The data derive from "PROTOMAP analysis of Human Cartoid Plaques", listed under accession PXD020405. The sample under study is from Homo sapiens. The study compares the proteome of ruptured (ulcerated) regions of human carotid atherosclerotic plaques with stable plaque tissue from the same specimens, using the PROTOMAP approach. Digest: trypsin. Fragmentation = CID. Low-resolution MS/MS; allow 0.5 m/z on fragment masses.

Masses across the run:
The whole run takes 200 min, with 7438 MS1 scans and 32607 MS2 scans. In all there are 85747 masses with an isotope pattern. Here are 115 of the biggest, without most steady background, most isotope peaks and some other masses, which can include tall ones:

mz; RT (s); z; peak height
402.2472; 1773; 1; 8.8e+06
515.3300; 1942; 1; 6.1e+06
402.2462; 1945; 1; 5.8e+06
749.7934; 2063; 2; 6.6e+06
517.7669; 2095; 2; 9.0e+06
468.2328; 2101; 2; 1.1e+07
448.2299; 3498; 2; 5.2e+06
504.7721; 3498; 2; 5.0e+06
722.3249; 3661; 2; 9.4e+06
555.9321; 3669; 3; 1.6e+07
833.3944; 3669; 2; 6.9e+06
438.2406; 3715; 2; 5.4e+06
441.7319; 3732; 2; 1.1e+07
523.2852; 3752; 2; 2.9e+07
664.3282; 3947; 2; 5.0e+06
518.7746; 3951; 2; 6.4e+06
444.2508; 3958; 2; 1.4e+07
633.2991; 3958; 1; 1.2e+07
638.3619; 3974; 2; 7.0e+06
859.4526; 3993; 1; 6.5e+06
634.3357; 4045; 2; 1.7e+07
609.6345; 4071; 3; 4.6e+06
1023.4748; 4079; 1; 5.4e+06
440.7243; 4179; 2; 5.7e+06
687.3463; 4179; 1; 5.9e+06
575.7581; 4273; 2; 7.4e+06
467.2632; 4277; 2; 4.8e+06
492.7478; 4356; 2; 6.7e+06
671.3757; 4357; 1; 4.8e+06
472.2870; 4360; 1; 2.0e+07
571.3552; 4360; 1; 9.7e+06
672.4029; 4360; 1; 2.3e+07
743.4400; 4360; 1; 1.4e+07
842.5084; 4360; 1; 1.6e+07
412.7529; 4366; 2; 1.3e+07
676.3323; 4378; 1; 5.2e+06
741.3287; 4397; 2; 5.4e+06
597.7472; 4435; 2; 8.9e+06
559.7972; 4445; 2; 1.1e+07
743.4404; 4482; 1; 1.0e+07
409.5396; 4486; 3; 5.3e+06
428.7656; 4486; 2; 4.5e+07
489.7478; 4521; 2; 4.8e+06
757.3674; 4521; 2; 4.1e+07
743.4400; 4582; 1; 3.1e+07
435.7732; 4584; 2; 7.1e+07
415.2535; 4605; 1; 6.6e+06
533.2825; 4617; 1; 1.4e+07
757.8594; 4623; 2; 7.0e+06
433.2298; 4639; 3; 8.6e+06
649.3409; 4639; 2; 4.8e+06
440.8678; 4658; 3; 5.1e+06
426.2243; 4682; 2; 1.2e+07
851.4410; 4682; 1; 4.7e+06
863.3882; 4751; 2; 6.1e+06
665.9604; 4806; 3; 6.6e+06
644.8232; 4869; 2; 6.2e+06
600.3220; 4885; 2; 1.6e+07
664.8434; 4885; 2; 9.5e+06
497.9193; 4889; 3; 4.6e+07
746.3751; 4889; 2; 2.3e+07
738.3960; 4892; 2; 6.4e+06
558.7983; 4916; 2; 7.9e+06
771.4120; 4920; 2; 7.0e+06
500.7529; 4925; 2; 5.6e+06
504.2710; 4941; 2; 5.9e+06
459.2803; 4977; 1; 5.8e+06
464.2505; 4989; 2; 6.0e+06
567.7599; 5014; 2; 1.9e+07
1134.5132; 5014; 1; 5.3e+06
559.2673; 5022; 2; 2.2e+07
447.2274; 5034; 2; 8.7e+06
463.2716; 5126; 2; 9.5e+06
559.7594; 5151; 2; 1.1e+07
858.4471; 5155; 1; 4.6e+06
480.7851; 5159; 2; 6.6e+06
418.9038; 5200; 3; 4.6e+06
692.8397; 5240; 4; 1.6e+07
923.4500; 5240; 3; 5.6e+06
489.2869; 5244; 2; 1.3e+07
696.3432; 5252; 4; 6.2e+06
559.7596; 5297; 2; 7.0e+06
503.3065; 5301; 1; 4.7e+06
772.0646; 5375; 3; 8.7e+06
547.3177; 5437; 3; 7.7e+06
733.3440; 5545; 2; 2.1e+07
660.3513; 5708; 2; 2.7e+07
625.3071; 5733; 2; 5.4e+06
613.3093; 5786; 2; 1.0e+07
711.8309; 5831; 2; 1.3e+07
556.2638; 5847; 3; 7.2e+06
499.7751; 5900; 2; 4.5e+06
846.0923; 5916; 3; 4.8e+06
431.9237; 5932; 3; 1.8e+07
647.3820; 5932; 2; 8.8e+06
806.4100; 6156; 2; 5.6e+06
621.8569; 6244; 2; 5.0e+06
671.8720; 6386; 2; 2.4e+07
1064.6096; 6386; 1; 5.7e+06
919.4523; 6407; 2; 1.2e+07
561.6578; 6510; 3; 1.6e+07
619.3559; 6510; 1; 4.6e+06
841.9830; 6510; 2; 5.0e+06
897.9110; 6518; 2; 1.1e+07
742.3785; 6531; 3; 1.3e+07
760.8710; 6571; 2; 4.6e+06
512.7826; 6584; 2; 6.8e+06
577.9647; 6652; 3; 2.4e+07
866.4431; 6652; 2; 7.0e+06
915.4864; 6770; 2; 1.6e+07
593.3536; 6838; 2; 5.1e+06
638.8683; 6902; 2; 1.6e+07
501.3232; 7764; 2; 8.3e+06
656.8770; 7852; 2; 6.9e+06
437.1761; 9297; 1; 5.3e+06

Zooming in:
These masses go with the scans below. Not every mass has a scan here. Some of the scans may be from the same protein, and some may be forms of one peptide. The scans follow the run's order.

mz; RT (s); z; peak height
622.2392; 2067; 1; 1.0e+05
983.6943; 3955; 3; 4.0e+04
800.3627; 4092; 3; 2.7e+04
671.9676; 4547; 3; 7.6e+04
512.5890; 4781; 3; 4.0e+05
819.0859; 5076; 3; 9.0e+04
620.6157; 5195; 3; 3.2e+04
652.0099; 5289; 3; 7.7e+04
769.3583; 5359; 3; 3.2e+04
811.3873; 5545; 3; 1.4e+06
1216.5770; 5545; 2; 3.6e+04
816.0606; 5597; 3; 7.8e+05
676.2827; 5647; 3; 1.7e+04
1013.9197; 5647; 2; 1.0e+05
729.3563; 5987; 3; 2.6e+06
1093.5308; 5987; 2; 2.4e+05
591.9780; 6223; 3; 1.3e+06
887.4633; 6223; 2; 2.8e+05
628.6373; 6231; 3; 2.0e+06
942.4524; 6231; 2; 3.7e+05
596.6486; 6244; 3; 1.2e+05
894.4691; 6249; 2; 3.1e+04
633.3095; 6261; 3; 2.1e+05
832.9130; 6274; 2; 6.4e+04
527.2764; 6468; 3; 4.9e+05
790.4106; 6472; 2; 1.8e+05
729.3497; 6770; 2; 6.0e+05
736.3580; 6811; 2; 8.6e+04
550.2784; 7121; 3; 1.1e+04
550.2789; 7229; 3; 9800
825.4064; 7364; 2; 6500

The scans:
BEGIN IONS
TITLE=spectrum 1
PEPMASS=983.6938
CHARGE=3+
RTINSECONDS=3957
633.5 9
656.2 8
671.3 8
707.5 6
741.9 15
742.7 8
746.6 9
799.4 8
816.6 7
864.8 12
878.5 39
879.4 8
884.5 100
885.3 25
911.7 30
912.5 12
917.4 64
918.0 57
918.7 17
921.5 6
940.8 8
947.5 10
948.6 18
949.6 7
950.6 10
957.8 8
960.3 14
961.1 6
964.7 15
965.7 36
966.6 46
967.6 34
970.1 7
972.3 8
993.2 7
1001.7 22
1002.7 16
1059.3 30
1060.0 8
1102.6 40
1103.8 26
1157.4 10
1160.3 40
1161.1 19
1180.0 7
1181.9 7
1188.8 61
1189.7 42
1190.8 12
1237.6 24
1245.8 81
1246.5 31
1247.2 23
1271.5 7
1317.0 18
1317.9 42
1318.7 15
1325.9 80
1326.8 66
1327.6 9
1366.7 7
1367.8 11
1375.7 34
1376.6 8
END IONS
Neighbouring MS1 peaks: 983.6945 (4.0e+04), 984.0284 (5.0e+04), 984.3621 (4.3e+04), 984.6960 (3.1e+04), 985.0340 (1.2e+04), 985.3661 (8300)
Putative IDs:
#1 SLVC[Carbamidomethyl]NGDSDC[Carbamidomethyl]DEDSADEDRC[Carbamidomethyl]EDSE[Methyl]R - 15%
#2 SLVC[Carbamidomethyl]NGDSDC[Carbamidomethyl]DEDSADEDRC[Carbamidomethyl]E[Methyl]DSER - 15%
#3 SLVC[Carbamidomethyl]NGDSDC[Carbamidomethyl]DEDSADE[Methyl]DRC[Carbamidomethyl]EDSER - 15%
#4 SLVC[Carbamidomethyl]NGDSDC[Carbamidomethyl]DEDSADEDR[Methyl]C[Carbamidomethyl]EDSER - 15%
The fragments leave the site open.
Protein: Complement component C7 (C7, P10643), if the peptide is right
Matched peaks for the first candidate: 965.7: y7, 741.9: y12^2, 799.4: y13^2, 921.5: y15^2, 1001.7: y16^2, 1059.3: y17^2, 1102.6: y18^2, 1160.3: y19^2, 1188.8: y20^2, 1245.8: y21^2, 1325.9: y22^2, 917.4: y23^3

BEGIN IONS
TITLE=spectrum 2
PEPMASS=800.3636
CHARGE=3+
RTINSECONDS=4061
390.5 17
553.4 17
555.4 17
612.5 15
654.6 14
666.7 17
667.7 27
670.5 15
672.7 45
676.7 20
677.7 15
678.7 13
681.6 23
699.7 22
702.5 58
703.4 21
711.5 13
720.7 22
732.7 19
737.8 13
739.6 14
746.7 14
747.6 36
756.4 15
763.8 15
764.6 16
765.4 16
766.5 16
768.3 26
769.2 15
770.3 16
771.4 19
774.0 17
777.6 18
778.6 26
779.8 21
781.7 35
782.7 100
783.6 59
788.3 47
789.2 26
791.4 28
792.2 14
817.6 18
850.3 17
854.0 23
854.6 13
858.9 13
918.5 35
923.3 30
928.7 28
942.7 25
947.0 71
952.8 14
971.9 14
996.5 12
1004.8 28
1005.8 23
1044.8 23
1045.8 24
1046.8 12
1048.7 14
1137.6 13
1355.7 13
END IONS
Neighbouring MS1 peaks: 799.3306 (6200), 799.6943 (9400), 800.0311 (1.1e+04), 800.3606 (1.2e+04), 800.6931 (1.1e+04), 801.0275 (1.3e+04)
Putative IDs:
#1 GMDSC[Carbamidomethyl]K[Methyl]GDSGGAFAVQDPNDKTK - 25%
#2 GMDSC[Carbamidomethyl]KGD[Methyl]SGGAFAVQDPNDKTK - 5%
The fragments leave the site open.
Protein: Complement C1s subcomponent (C1S, P09871), if the peptide is right
Matched peaks for the first candidate: 702.5: y6, 817.6: y7, 667.7: y12^2, 768.3: y15^2, 854.0: y17^2, 1048.7: y20^2, 699.7: y20^3, 737.8: y21^3, 781.7: y22^3, 1137.6: b12, 1355.7: b14, 703.4: y6 isotope

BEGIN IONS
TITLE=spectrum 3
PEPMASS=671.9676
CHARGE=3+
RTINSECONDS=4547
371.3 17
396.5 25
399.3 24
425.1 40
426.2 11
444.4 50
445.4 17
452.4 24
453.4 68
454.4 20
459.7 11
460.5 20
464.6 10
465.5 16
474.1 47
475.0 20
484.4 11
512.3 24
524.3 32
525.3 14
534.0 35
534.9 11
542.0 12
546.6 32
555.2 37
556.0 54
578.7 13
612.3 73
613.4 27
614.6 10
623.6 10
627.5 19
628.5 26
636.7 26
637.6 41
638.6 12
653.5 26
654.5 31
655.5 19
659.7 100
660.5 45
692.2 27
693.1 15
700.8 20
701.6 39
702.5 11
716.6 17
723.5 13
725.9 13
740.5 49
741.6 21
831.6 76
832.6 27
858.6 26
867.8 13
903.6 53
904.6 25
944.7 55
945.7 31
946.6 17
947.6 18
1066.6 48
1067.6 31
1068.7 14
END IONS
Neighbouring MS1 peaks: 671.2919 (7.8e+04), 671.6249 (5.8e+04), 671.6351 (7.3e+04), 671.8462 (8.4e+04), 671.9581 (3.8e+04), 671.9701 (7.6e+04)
Putative IDs: unidentified

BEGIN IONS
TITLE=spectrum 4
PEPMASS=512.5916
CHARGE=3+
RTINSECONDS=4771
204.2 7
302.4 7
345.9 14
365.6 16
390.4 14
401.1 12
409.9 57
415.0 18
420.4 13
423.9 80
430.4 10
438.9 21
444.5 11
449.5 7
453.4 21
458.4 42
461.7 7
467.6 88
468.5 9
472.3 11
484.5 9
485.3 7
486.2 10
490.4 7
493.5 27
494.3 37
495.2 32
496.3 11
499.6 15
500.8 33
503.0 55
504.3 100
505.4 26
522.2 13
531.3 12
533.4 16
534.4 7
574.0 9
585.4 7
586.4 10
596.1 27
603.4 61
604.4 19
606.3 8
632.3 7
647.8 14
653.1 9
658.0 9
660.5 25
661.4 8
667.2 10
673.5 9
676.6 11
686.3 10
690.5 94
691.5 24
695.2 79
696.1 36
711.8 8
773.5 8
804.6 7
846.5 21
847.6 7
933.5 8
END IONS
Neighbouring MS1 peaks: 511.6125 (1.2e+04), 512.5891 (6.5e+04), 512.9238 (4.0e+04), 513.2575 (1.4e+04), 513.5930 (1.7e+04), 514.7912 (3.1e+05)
Putative IDs:
#1 MEEAAAGATKASSRR - 80%
Protein: Ubiquitin carboxyl-terminal hydrolase 51 (USP51, Q70EK9), if the peptide is right
Matched peaks: 438.9: y8^2, 933.5: y9, 467.6: y9^2, 503.0: y10^2, 574.0: y12^2, 390.4: b3, 302.4: b6^2, 660.5: b7, 585.4: b6-18, 603.4: b6 or b13^2, 661.4: b7 isotope

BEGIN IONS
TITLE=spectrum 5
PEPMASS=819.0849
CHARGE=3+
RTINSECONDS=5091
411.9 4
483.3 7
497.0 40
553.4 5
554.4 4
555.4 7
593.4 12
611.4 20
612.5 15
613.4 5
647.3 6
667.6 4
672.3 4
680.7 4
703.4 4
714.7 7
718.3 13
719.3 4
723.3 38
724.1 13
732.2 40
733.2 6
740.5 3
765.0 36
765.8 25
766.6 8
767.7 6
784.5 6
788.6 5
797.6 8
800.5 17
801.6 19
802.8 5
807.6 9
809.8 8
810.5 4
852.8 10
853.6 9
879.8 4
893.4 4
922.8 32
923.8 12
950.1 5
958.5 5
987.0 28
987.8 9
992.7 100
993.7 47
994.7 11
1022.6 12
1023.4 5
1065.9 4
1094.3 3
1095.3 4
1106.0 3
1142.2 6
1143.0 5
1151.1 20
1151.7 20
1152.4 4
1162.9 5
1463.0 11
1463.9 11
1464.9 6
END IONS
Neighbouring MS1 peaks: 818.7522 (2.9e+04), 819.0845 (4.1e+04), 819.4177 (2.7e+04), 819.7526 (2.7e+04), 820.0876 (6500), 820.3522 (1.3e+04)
Putative IDs: unassigned

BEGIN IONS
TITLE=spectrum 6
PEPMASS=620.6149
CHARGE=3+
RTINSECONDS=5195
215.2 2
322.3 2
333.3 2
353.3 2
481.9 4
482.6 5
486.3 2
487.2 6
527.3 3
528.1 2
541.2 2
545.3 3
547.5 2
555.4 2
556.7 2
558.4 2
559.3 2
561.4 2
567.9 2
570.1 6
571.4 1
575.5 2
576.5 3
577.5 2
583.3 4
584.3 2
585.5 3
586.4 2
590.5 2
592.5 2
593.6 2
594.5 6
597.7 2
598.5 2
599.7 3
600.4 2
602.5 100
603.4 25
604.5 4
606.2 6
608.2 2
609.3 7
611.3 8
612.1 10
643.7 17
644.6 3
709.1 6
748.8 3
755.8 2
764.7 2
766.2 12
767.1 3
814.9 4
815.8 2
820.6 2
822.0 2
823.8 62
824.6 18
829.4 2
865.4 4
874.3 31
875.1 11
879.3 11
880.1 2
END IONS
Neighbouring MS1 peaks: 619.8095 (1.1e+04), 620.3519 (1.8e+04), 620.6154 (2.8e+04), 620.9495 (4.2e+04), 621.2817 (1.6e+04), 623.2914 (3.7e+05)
Putative IDs:
#1 ITDNMFC[Propionamide]AGYKPDEGK - 70%
Protein: Prothrombin (F2, P00734), if the peptide is right
Matched peaks: 545.3: y5, 643.7: y11^2, 766.2: y13^2, 823.8: y14^2, 874.3: y15^2, 215.2: b2, 527.3: y5-18, 879.3: b7-17

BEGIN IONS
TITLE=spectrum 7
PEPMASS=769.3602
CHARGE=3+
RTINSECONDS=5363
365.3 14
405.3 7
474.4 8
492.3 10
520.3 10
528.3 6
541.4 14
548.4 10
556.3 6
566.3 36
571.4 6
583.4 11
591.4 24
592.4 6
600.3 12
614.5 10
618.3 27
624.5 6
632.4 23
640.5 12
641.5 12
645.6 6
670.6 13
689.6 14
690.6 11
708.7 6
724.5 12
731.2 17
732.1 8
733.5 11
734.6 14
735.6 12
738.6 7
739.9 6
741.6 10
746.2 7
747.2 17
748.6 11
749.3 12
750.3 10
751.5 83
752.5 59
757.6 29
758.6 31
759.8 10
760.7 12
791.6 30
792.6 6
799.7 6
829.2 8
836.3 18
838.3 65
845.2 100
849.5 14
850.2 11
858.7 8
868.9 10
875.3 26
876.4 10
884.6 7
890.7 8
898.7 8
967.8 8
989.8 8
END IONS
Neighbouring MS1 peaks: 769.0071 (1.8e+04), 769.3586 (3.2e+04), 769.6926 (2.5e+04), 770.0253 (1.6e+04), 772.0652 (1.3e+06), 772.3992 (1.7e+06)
Putative IDs:
#1 QE[Methyl]C[Carbamidomethyl]SIPVC[Carbamidomethyl]GQDQVTVAM[Oxidation]TPR - 20%
#2 QEC[Carbamidomethyl]SIPVC[Carbamidomethyl]GQD[Methyl]QVTVAM[Oxidation]TPR - 10%
The fragments leave the site open.
Protein: Prothrombin (F2, P00734), if the peptide is right
Matched peaks for the first candidate: 520.3: y4, 591.4: y5, 791.6: y7, 890.7: y8, 739.9: y13^2, 838.3: y15^2, 632.4: b5, 758.6: b13^2, 858.7: b15^2, 967.8: b17^2, 592.4: y5 isotope, 792.6: y7 isotope

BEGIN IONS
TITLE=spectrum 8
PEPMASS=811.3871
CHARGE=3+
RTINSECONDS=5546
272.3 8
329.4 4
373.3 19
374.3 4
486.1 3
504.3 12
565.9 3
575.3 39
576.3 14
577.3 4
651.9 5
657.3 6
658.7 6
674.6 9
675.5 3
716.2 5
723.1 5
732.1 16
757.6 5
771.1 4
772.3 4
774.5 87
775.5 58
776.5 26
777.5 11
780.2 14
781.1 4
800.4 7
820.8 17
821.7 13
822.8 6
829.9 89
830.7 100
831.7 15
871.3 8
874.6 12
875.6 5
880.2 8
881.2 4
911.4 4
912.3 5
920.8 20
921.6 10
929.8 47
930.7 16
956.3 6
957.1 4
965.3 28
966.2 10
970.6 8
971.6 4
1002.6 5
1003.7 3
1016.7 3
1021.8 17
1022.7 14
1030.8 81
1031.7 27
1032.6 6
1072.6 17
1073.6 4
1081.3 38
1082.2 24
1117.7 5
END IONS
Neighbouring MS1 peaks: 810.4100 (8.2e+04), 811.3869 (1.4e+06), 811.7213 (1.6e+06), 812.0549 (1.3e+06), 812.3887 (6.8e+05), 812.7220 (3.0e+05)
Putative IDs:
#1 RQEC[Carbamidomethyl]SIPVC[Carbamidomethyl]GQDQVTVAMTPR - 99%
Protein: Prothrombin (F2, P00734)
Matched peaks: 272.3: y2, 373.3: y3, 504.3: y4, 575.3: y5, 674.6: y6, 775.5: y7, 874.6: y8, 1002.6: y9, 1117.7: y10, 651.9: y12^2, 732.1: y13^2, 774.5: b6, 970.6: b8, 565.9: b9^2, 780.2: b13^2, 965.3: b17^2, 1030.8: b18^2, 1081.3: b19^2, 929.8: b16^2 or y17^2, 374.3: y3 isotope, 576.3: y5 isotope, 675.5: y6 isotope, 776.5: y7 isotope, 875.6: y8 isotope, 971.6: b8 isotope, 1003.7: y9 isotope

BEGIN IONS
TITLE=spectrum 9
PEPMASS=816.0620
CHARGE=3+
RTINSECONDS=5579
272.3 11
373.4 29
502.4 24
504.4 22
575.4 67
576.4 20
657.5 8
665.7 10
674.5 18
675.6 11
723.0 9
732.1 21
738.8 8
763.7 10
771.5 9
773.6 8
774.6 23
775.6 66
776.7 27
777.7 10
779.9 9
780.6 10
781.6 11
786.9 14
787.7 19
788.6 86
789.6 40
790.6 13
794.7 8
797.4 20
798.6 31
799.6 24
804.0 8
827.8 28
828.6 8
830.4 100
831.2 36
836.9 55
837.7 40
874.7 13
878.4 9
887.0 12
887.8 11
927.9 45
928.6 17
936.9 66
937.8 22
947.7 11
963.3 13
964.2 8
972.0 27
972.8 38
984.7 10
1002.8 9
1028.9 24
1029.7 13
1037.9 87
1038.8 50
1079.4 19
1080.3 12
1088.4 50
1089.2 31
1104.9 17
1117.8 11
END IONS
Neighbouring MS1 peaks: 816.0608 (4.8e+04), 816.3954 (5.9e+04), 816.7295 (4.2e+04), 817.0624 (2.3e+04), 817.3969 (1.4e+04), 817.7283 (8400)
Compared with scan 8, the neutral mass is about 14.02 Da heavier. Recurring here: scan 8's y3, y4, y5, y6, y7, y8, y10 and y13^2. Moved by the same mass, divided by the ion's charge: that scan's b6 to 788.6, b13^2 to 786.9, b17^2 to 972.0, b18^2 to 1037.9, b19^2 to 1088.4.
Putative IDs:
#1 RQEC[Propionamide]SIPVC[Carbamidomethyl]GQDQVTVAMTPR - 70%
Protein: Prothrombin (F2, P00734), if the peptide is right
Matched peaks: 272.3: y2, 373.4: y3, 504.4: y4, 575.4: y5, 674.5: y6, 775.6: y7, 874.7: y8, 1117.8: y10, 732.1: y13^2, 781.6: y14^2, 830.4: y15^2, 788.6: b6, 665.7: b11^2, 786.9: b13^2, 936.9: b16^2, 972.0: b17^2, 1037.9: b18^2, 1088.4: b19^2, 771.5: b6-17, 723.0: b12^2 or y13-18^2, 984.7: b8 or y9-18, 576.4: y5 isotope, 776.7: y7 isotope, 789.6: b6 isotope

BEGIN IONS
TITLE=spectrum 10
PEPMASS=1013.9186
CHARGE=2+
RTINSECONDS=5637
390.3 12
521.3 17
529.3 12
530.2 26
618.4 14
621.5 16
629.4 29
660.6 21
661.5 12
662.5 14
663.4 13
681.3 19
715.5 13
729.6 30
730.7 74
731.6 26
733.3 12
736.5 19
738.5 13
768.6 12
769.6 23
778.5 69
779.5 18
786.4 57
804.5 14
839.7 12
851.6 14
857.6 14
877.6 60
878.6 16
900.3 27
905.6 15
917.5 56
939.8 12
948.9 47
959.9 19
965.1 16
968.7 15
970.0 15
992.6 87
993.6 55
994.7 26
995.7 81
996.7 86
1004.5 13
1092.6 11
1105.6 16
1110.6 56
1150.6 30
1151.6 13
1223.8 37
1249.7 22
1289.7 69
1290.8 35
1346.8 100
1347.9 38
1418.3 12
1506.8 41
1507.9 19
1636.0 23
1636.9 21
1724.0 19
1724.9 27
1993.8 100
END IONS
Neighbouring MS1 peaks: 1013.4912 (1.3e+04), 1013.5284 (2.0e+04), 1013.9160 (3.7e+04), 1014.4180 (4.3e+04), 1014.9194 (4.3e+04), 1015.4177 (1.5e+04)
Putative IDs:
#1 MPYEC[Carbamidomethyl]GPSLDVC[Carbamidomethyl]AQDER - 99%
Protein: Complement component C7 (C7, P10643)
Matched peaks: 618.4: y5, 778.5: y6, 877.6: y7, 992.6: y8, 1105.6: y9, 1289.7: y11, 1346.8: y12, 1506.8: y13, 1636.0: y14, 900.3: y15^2, 521.3: b4, 681.3: b5, 738.5: b6, 1150.6: b10, 1249.7: b11, 1724.0: b15, 529.3: y4-18, 779.5: y6 isotope, 878.6: y7 isotope, 993.6: y8 isotope, 1151.6: b10 isotope, 1290.8: y11 isotope, 1347.9: y12 isotope, 1507.9: y13 isotope, 1636.9: y14 isotope

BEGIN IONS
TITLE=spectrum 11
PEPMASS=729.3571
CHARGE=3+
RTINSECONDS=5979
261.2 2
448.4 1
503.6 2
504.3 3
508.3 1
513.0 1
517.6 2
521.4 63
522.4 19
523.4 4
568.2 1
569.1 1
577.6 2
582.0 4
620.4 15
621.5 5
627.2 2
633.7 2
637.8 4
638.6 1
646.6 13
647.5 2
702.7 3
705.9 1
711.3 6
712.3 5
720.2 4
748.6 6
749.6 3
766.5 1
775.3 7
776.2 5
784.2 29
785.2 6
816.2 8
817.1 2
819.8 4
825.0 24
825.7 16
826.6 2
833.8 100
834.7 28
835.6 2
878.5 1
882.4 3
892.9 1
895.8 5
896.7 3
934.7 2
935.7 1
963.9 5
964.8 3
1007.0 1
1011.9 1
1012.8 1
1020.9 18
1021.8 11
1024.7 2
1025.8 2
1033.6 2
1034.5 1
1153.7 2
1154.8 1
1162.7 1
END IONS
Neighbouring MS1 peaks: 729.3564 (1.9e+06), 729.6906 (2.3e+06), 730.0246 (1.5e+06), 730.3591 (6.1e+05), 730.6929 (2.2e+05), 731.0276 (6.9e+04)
Putative IDs:
#1 SSNNPHSPIVEEFQVPYNK - 99%
Protein: Complement C1s subcomponent (C1S, P09871)
Matched peaks: 521.4: y4, 620.4: y5, 748.6: y6, 895.8: y7, 1024.7: y8, 1153.7: y9, 627.2: y10^2, 934.7: b9, 517.6: b10^2, 582.0: b11^2, 646.6: b12^2, 720.2: b13^2, 784.2: b14^2, 833.8: b15^2, 882.4: b16^2, 963.9: b17^2, 1020.9: b18^2, 522.4: y4 isotope, 621.5: y5 isotope, 749.6: y6 isotope, 896.7: y7 isotope, 935.7: b9 isotope, 1025.8: y8 isotope, 1154.8: y9 isotope

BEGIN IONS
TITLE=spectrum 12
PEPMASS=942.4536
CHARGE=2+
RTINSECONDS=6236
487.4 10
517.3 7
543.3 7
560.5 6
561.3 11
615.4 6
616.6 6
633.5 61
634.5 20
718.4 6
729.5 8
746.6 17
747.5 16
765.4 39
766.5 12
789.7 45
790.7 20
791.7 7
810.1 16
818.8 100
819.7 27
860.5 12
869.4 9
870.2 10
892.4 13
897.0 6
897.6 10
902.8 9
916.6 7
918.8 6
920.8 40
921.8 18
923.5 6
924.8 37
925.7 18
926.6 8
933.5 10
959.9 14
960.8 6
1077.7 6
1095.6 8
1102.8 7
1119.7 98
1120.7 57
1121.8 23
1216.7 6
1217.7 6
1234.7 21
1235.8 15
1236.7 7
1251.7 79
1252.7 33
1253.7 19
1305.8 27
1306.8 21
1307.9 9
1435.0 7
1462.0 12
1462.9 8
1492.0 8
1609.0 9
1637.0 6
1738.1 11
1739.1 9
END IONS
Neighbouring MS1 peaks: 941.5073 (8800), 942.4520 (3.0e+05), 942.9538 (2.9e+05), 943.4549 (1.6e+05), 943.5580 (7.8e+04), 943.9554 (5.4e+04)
Putative IDs:
#1 TFGSGEADC[Carbamidomethyl]GLRPLFEK - 99%
Protein: Prothrombin (F2, P00734)
Matched peaks: 633.5: y5, 789.7: y6, 902.8: y7, 959.9: y8, 1119.7: y9, 560.5: y9^2, 1234.7: y10, 1305.8: y11, 1435.0: y12, 1492.0: y13, 746.6: y13^2, 818.8: y15^2, 892.4: y16^2, 765.4: b8, 1095.6: b11, 1251.7: b12, 1462.0: b14, 1609.0: b15, 615.4: y5-18, 1102.8: y9-17, 1216.7: y10-18, 561.3: b6-18, 933.5: prec-18^2, 634.5: y5 isotope, 766.5: b8 isotope, 790.7: y6 isotope, 960.8: y8 isotope, 1120.7: y9 isotope, 1235.8: y10 isotope, 1252.7: b12 isotope, 1306.8: y11 isotope, 1462.9: b14 isotope

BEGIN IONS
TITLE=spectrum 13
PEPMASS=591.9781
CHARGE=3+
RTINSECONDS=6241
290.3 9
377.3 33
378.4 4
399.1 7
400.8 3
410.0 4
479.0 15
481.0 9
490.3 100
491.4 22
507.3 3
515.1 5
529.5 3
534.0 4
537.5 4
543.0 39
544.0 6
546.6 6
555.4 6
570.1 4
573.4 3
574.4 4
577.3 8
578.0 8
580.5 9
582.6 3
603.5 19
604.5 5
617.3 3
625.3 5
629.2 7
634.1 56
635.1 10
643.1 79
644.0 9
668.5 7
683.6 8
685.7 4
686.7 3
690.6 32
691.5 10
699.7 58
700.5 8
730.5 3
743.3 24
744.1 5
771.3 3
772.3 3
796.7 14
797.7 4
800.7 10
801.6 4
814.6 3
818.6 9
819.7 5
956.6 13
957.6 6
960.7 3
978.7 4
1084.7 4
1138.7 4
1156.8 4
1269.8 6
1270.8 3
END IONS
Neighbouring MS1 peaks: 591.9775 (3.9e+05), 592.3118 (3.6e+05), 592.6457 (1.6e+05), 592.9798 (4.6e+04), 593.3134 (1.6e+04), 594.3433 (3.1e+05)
Putative IDs:
#1 KSPQELLC[Carbamidomethyl]GASLISDR - 99%
Protein: Prothrombin (F2, P00734)
Matched peaks: 290.3: y2, 377.3: y3, 490.3: y4, 603.5: y5, 690.6: y6, 818.6: y8, 410.0: y8^2, 978.7: y9, 546.6: y10^2, 683.6: b6, 796.7: b7, 399.1: b7^2, 956.6: b8, 479.0: b8^2, 507.3: b9^2, 1084.7: b10, 543.0: b10^2, 643.1: b12^2, 699.7: b13^2, 743.3: b14^2, 800.7: b15^2, 481.0: y9-18^2, 577.3: b11-18^2, 634.1: b12-18^2, 378.4: y3 isotope, 491.4: y4 isotope, 604.5: y5 isotope, 691.5: y6 isotope, 797.7: b7 isotope, 819.7: y8 isotope, 957.6: b8 isotope

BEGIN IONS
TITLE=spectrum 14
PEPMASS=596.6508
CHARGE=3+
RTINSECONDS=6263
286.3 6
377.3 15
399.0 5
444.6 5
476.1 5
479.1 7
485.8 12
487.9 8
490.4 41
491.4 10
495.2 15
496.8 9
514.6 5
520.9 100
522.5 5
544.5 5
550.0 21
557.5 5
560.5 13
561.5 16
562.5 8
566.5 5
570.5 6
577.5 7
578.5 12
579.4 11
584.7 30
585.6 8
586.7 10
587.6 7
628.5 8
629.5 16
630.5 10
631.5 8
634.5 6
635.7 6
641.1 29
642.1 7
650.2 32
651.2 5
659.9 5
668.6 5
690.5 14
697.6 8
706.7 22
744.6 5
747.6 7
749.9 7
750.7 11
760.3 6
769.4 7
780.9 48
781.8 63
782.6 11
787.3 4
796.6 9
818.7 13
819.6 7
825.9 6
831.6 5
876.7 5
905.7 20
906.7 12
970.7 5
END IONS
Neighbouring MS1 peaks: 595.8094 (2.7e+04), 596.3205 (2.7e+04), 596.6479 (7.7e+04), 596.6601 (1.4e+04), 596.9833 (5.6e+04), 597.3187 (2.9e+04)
Relative to scan 13, the neutral mass is about 14.02 Da heavier. Recurring here: scan 13's b7, y3, y4, y6 and y8. Shifted by that mass, divided by the ion's charge: scan 13's b8 to 970.7, b8^2 to 485.8, b9^2 to 514.6, b10^2 to 550.0, b12^2 to 650.2.
Putative IDs:
#1 KSPQELLC[Propionamide]GASLISDR - 90%
Protein: Prothrombin (F2, P00734)
Matched peaks: 377.3: y3, 490.4: y4, 690.5: y6, 818.7: y8, 496.8: y9^2, 570.5: b5, 796.6: b7, 970.7: b8, 485.8: b8^2, 514.6: b9^2, 550.0: b10^2, 650.2: b12^2, 706.7: b13^2, 584.7: b11-18^2, 641.1: b12-18^2, 491.4: y4 isotope, 819.6: y8 isotope

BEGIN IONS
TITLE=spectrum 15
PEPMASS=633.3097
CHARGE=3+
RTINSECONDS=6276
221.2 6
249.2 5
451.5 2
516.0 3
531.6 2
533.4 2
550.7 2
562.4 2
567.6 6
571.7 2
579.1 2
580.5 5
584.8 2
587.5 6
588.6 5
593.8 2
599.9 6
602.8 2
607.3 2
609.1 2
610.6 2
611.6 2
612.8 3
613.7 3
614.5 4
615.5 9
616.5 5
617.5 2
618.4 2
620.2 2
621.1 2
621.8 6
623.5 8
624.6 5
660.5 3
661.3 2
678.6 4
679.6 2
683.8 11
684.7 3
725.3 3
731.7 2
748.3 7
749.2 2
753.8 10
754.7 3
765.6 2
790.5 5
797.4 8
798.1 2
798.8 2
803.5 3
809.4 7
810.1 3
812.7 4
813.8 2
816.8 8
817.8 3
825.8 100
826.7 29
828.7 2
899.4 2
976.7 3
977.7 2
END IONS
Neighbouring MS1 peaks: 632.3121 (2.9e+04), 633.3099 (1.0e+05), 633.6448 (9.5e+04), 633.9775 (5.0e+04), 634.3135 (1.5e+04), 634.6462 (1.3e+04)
Relative to scan 12, this peptide measures about 14.01 Da heavier. Moved by the same mass, divided by the ion's charge: scan 12's y9^2 to 567.6, y13^2 to 753.8, y15^2 to 825.8.
Putative IDs:
#1 TFGSGEADC[Propionamide]GLRPLFEK - 55%
Protein: Prothrombin (F2, P00734), if the peptide is right
Matched peaks: 567.6: y9^2, 660.5: y11^2, 753.8: y13^2, 825.8: y15^2, 249.2: b2, 579.1: b6, 221.2: a2, 816.8: y15-18^2 or y15-17^2

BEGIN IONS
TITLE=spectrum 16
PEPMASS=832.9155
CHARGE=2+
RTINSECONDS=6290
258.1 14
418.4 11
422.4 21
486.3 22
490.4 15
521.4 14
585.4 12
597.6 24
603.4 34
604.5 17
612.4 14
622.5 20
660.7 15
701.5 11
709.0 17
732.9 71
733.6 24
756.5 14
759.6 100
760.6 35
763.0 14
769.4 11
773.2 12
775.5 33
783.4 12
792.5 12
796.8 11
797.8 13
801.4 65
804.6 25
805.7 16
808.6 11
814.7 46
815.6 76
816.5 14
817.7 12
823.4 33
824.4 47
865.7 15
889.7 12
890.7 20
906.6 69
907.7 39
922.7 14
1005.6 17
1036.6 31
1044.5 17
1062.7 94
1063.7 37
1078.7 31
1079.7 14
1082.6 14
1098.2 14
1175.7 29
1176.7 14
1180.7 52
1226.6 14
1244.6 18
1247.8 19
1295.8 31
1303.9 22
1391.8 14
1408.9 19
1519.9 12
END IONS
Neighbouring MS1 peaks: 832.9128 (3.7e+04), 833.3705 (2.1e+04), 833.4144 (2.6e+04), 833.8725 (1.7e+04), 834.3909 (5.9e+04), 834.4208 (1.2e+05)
Putative IDs:
#1 TM[Oxidation]LQIGVMPM[Oxidation]LNER - 95%
#2 TM[Oxidation]LQIGVM[Oxidation]PMLNER - 5%
The fragments leave the site open.
Protein: Phospholipid transfer protein (PLTP, P55058)
Matched peaks for the first candidate: 418.4: y3, 775.5: y6, 906.6: y7, 1005.6: y8, 1062.7: y9, 1175.7: y10, 1303.9: y11, 709.0: y12^2, 490.4: b4, 603.4: b5, 759.6: b7, 890.7: b8, 1247.8: b11, 585.4: b5-18, 823.4: prec-18^2, 604.5: b5 isotope, 760.6: b7 isotope, 907.7: y7 isotope, 1063.7: y9 isotope, 1176.7: y10 isotope

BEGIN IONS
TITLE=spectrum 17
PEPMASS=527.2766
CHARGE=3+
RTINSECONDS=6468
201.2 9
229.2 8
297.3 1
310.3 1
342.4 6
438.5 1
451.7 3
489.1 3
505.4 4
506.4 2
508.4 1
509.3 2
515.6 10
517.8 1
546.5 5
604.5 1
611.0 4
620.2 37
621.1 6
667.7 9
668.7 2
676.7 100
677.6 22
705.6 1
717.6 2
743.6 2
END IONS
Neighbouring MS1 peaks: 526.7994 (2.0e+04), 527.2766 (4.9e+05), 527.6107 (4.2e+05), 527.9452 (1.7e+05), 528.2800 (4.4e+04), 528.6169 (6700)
Putative IDs:
#1 NNLFTDVAC[Carbamidomethyl]GRGKK - 90%
Protein: Mitogen-activated protein kinase-binding protein 1 (MAPKBP1, O60336)
Matched peaks: 546.5: y10^2, 620.2: y11^2, 676.7: y12^2, 451.7: y12^3, 229.2: b2, 342.4: b3, 611.0: y11-18^2, 667.7: y12-18^2, 201.2: a2

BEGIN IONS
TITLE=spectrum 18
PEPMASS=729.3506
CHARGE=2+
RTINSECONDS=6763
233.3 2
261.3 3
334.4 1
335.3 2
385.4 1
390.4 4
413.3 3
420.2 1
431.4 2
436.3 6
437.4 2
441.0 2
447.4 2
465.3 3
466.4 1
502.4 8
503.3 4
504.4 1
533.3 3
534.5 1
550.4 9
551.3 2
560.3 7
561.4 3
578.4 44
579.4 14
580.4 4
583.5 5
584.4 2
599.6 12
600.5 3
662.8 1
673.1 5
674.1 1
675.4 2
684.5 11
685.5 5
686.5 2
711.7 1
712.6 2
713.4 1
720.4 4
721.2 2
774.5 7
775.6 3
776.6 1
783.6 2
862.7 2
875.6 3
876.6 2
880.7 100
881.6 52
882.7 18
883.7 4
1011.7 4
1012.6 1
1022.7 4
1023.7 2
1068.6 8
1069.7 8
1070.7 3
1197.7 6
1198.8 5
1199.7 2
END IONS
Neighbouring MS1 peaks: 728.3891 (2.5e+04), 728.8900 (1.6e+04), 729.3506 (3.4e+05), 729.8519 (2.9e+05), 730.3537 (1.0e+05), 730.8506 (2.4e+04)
Putative IDs:
#1 IFEGMPVTFTC[Carbamidomethyl]R - 99%
Protein: Palladin (PALLD, Q8WX93)
Matched peaks: 335.3: y2, 436.3: y3, 583.5: y4, 684.5: y5, 783.6: y6, 880.7: y7, 1011.7: y8, 1068.6: y9, 1197.7: y10, 599.6: y10^2, 673.1: y11^2, 261.3: b2, 390.4: b3, 447.4: b4, 578.4: b5, 675.4: b6, 774.5: b7, 875.6: b8, 1022.7: b9, 560.3: b5-18, 550.4: a5, 437.4: y3 isotope, 579.4: b5 isotope, 584.4: y4 isotope, 685.5: y5 isotope, 775.6: b7 isotope, 876.6: b8 isotope, 881.6: y7 isotope, 1012.6: y8 isotope, 1023.7: b9 isotope, 1198.8: y10 isotope

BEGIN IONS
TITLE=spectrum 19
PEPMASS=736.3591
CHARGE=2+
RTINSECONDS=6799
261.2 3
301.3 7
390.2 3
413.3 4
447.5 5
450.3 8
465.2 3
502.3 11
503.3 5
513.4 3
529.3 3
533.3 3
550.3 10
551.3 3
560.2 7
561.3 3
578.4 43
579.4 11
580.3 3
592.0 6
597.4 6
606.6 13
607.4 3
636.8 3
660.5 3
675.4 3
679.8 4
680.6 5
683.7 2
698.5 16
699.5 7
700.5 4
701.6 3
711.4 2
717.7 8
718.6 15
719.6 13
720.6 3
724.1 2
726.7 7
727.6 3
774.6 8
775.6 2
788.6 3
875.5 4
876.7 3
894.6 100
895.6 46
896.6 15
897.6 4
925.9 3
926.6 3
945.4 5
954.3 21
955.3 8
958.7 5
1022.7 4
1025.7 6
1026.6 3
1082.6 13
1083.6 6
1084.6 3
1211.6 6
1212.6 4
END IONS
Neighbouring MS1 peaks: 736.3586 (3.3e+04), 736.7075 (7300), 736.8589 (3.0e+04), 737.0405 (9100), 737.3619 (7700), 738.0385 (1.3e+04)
Against scan 18, the neutral mass is about 14.02 Da heavier. Shared peaks include that scan's b2, b3, b5, b6, b7, b8 and b9. Moved by the same mass: scan 18's y3 to 450.3, y4 to 597.4, y5 to 698.5, y7 to 894.6, y8 to 1025.7.
Putative IDs:
#1 IFEGMPVTFTC[Propionamide]R - 70%
Protein: Palladin (PALLD, Q8WX93), if the peptide is right
Matched peaks: 450.3: y3, 597.4: y4, 698.5: y5, 894.6: y7, 1025.7: y8, 513.4: y8^2, 1082.6: y9, 1211.6: y10, 606.6: y10^2, 261.2: b2, 390.2: b3, 578.4: b5, 675.4: b6, 774.6: b7, 875.5: b8, 1022.7: b9, 550.3: a5, 699.5: y5 isotope, 775.6: b7 isotope, 876.7: b8 isotope, 895.6: y7 isotope, 1026.6: y8 isotope, 1083.6: y9 isotope, 1212.6: y10 isotope

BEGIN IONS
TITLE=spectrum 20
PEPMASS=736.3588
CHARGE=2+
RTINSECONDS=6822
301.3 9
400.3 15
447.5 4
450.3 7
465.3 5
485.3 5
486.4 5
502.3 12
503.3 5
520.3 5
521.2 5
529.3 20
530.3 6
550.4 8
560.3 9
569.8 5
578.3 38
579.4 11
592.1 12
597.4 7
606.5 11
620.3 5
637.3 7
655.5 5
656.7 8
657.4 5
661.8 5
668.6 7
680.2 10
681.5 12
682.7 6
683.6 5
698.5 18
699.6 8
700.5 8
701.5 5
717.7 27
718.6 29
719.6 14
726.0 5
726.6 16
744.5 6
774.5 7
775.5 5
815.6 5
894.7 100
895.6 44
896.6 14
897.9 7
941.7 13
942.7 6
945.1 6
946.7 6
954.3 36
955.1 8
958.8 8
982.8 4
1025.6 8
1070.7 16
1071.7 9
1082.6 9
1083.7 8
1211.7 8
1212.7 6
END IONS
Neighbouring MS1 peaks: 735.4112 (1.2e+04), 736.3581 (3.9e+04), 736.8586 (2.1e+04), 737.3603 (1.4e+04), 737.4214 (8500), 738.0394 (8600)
Relative to scan 18, this peptide measures about 14.02 Da heavier. The peaks in common include scan 18's b4, b5 and b7. Moved by the same mass: that scan's y3 to 450.3, y4 to 597.4, y5 to 698.5, y7 to 894.7, y8 to 1025.6.
Putative IDs:
#1 IFEGMPVTFTC[Propionamide]R - 70%
Protein: Palladin (PALLD, Q8WX93), if the peptide is right
Matched peaks: 450.3: y3, 597.4: y4, 698.5: y5, 894.7: y7, 1025.6: y8, 1082.6: y9, 1211.7: y10, 606.5: y10^2, 680.2: y11^2, 447.5: b4, 578.3: b5, 774.5: b7, 681.5: y5-17, 560.3: b5-18, 550.4: a5, 579.4: b5 isotope, 699.6: y5 isotope, 895.6: y7 isotope, 1083.7: y9 isotope, 1212.7: y10 isotope

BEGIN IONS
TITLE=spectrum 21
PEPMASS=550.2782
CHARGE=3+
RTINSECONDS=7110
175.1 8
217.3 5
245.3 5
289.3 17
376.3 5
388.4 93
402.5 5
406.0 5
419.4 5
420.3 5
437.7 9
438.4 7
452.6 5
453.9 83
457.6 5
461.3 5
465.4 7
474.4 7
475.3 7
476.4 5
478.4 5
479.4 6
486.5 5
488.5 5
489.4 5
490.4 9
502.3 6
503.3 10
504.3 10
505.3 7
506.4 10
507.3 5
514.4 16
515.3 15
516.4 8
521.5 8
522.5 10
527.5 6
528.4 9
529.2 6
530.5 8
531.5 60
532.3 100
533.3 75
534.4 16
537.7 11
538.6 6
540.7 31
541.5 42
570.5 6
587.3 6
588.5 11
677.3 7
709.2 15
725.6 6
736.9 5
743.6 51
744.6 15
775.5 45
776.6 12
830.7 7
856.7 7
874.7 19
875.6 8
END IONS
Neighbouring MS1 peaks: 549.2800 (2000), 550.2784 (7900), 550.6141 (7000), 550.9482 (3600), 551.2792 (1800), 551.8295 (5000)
Relative to scan 16, the neutral mass is about 16.00 Da lighter. The peaks in common include scan 16's y6 and y12^2. Moved by the same mass: scan 16's b4 to 474.4, b7 to 743.6, b8 to 874.7.
Putative IDs:
#1 TMLQIGVMPM[Oxidation]LNER - 99%
Protein: Phospholipid transfer protein (PLTP, P55058)
Matched peaks: 175.1: y1, 531.5: y4, 775.5: y6, 388.4: y6^2, 453.9: y7^2, 503.3: y8^2, 588.5: y10^2, 709.2: y12^2, 474.4: b4, 743.6: b7, 874.7: b8, 486.5: b9^2, 514.4: y4-17, 570.5: b5-17, 856.7: b8-18, 744.6: b7 isotope, 776.6: y6 isotope, 875.6: b8 isotope

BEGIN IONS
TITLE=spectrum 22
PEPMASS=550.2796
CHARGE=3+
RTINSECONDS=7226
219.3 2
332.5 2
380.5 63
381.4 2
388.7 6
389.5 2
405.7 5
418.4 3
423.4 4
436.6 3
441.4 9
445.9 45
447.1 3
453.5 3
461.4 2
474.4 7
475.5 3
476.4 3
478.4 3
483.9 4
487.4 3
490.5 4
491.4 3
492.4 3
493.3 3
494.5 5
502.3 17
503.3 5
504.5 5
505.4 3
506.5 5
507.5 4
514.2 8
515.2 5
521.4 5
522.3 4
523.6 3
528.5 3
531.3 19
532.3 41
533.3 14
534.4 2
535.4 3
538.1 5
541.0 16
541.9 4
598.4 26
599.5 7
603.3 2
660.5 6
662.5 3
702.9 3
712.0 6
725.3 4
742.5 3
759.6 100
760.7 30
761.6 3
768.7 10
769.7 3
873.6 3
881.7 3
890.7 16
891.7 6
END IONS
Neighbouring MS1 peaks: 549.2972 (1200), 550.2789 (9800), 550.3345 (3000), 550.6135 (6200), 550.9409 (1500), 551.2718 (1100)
Relative to scan 16, the neutral mass is about 16.00 Da lighter. The peaks in common include scan 16's b8 and y3. Moved by the same mass: scan 16's b4 to 474.4, y6 to 759.6.
Putative IDs:
#1 TMLQIGVM[Oxidation]PMLNER - 75%
#2 TM[Oxidation]LQIGVMPMLNER - 25%
The fragments leave the site open.
Protein: Phospholipid transfer protein (PLTP, P55058)
Matched peaks for the first candidate: 418.4: y3, 531.3: y4, 662.5: y5, 759.6: y6, 380.5: y6^2, 474.4: b4, 890.7: b8, 445.9: b8^2, 475.5: b4 isotope, 760.7: y6 isotope, 891.7: b8 isotope

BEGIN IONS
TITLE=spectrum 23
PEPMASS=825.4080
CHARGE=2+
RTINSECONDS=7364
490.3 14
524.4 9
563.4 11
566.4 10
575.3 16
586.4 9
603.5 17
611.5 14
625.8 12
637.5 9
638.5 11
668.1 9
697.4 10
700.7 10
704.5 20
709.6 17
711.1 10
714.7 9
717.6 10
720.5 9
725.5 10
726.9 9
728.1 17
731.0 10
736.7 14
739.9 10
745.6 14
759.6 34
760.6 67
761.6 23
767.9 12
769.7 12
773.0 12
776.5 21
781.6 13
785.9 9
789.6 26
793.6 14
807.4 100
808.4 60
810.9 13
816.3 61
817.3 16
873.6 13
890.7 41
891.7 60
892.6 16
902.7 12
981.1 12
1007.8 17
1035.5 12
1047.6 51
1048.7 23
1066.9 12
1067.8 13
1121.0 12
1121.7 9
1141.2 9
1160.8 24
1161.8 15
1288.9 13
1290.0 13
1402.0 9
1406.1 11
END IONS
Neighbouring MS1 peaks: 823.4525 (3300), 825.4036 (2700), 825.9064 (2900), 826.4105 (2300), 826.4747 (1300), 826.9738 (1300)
Putative IDs:
#1 TM[Oxidation]LQIGVMPMLN[Deamidated]ER - 45%
Protein: Phospholipid transfer protein (PLTP, P55058), if the peptide is right
Matched peaks: 760.6: y6, 891.7: y7, 1047.6: y9, 524.4: y9^2, 1160.8: y10, 1288.9: y11, 490.3: b4, 603.5: b5, 759.6: b7, 890.7: b8, 586.4: b5-17, 873.6: b8-17 or y7-18, 816.3: prec-18^2, 761.6: y6 isotope, 892.6: y7 isotope, 1048.7: y9 isotope, 1161.8: y10 isotope, 1290.0: y11 isotope

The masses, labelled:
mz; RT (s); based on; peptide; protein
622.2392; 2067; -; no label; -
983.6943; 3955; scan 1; SLVC[Carbamidomethyl]NGDSDC[Carbamidomethyl]DEDSADEDRC[Carbamidomethyl]EDSE[Methyl]R (only a guess); C7, if the peptide is right
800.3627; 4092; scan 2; GMDSC[Carbamidomethyl]K[Methyl]GDSGGAFAVQDPNDKTK (only a guess); C1S, if the peptide is right
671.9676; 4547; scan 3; no label; -
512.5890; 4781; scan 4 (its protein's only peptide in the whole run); MEEAAAGATKASSRR (uncertain); USP51, if the peptide is right (rests on one peptide)
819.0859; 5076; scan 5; no label; -
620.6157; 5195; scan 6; ITDNMFC[Propionamide]AGYKPDEGK (uncertain); F2, if the peptide is right
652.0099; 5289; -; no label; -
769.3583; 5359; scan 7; QE[Methyl]C[Carbamidomethyl]SIPVC[Carbamidomethyl]GQDQVTVAM[Oxidation]TPR (only a guess); F2, if the peptide is right
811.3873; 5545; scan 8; RQEC[Carbamidomethyl]SIPVC[Carbamidomethyl]GQDQVTVAMTPR; F2
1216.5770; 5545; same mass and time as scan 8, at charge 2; RQEC[Carbamidomethyl]SIPVC[Carbamidomethyl]GQDQVTVAMTPR; F2
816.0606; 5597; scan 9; RQEC[Propionamide]SIPVC[Carbamidomethyl]GQDQVTVAMTPR (uncertain); F2, if the peptide is right
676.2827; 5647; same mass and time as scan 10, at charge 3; MPYEC[Carbamidomethyl]GPSLDVC[Carbamidomethyl]AQDER; C7
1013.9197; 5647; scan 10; MPYEC[Carbamidomethyl]GPSLDVC[Carbamidomethyl]AQDER; C7
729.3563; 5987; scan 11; SSNNPHSPIVEEFQVPYNK; C1S
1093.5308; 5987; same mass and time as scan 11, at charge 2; SSNNPHSPIVEEFQVPYNK; C1S
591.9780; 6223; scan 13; KSPQELLC[Carbamidomethyl]GASLISDR; F2
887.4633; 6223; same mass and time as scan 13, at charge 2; KSPQELLC[Carbamidomethyl]GASLISDR; F2
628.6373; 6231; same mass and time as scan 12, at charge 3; TFGSGEADC[Carbamidomethyl]GLRPLFEK; F2
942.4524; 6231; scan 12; TFGSGEADC[Carbamidomethyl]GLRPLFEK; F2
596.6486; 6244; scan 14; KSPQELLC[Propionamide]GASLISDR; F2
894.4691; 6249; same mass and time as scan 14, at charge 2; KSPQELLC[Propionamide]GASLISDR; F2
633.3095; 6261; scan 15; TFGSGEADC[Propionamide]GLRPLFEK (uncertain); F2, if the peptide is right
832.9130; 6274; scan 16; TM[Oxidation]LQIGVMPM[Oxidation]LNER (site uncertain); PLTP
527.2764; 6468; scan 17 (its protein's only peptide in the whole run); NNLFTDVAC[Carbamidomethyl]GRGKK; MAPKBP1 (rests on one peptide)
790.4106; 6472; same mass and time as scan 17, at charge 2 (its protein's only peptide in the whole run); NNLFTDVAC[Carbamidomethyl]GRGKK; MAPKBP1 (rests on one peptide)
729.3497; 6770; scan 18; IFEGMPVTFTC[Carbamidomethyl]R; PALLD
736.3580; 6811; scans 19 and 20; IFEGMPVTFTC[Propionamide]R (uncertain); PALLD, if the peptide is right
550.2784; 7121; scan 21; TMLQIGVMPM[Oxidation]LNER; PLTP
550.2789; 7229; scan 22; TMLQIGVM[Oxidation]PMLNER (site uncertain); PLTP
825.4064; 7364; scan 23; TM[Oxidation]LQIGVMPMLN[Deamidated]ER (only a guess); PLTP, if the peptide is right

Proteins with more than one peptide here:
- Scans 8, 12, 13 and 14: 3 peptides of Prothrombin (F2, P00734). These scans cover residues 178-198, 328-344 and 384-399 of its 622 residues. Scans 6, 7, 9 and 15 may belong here too.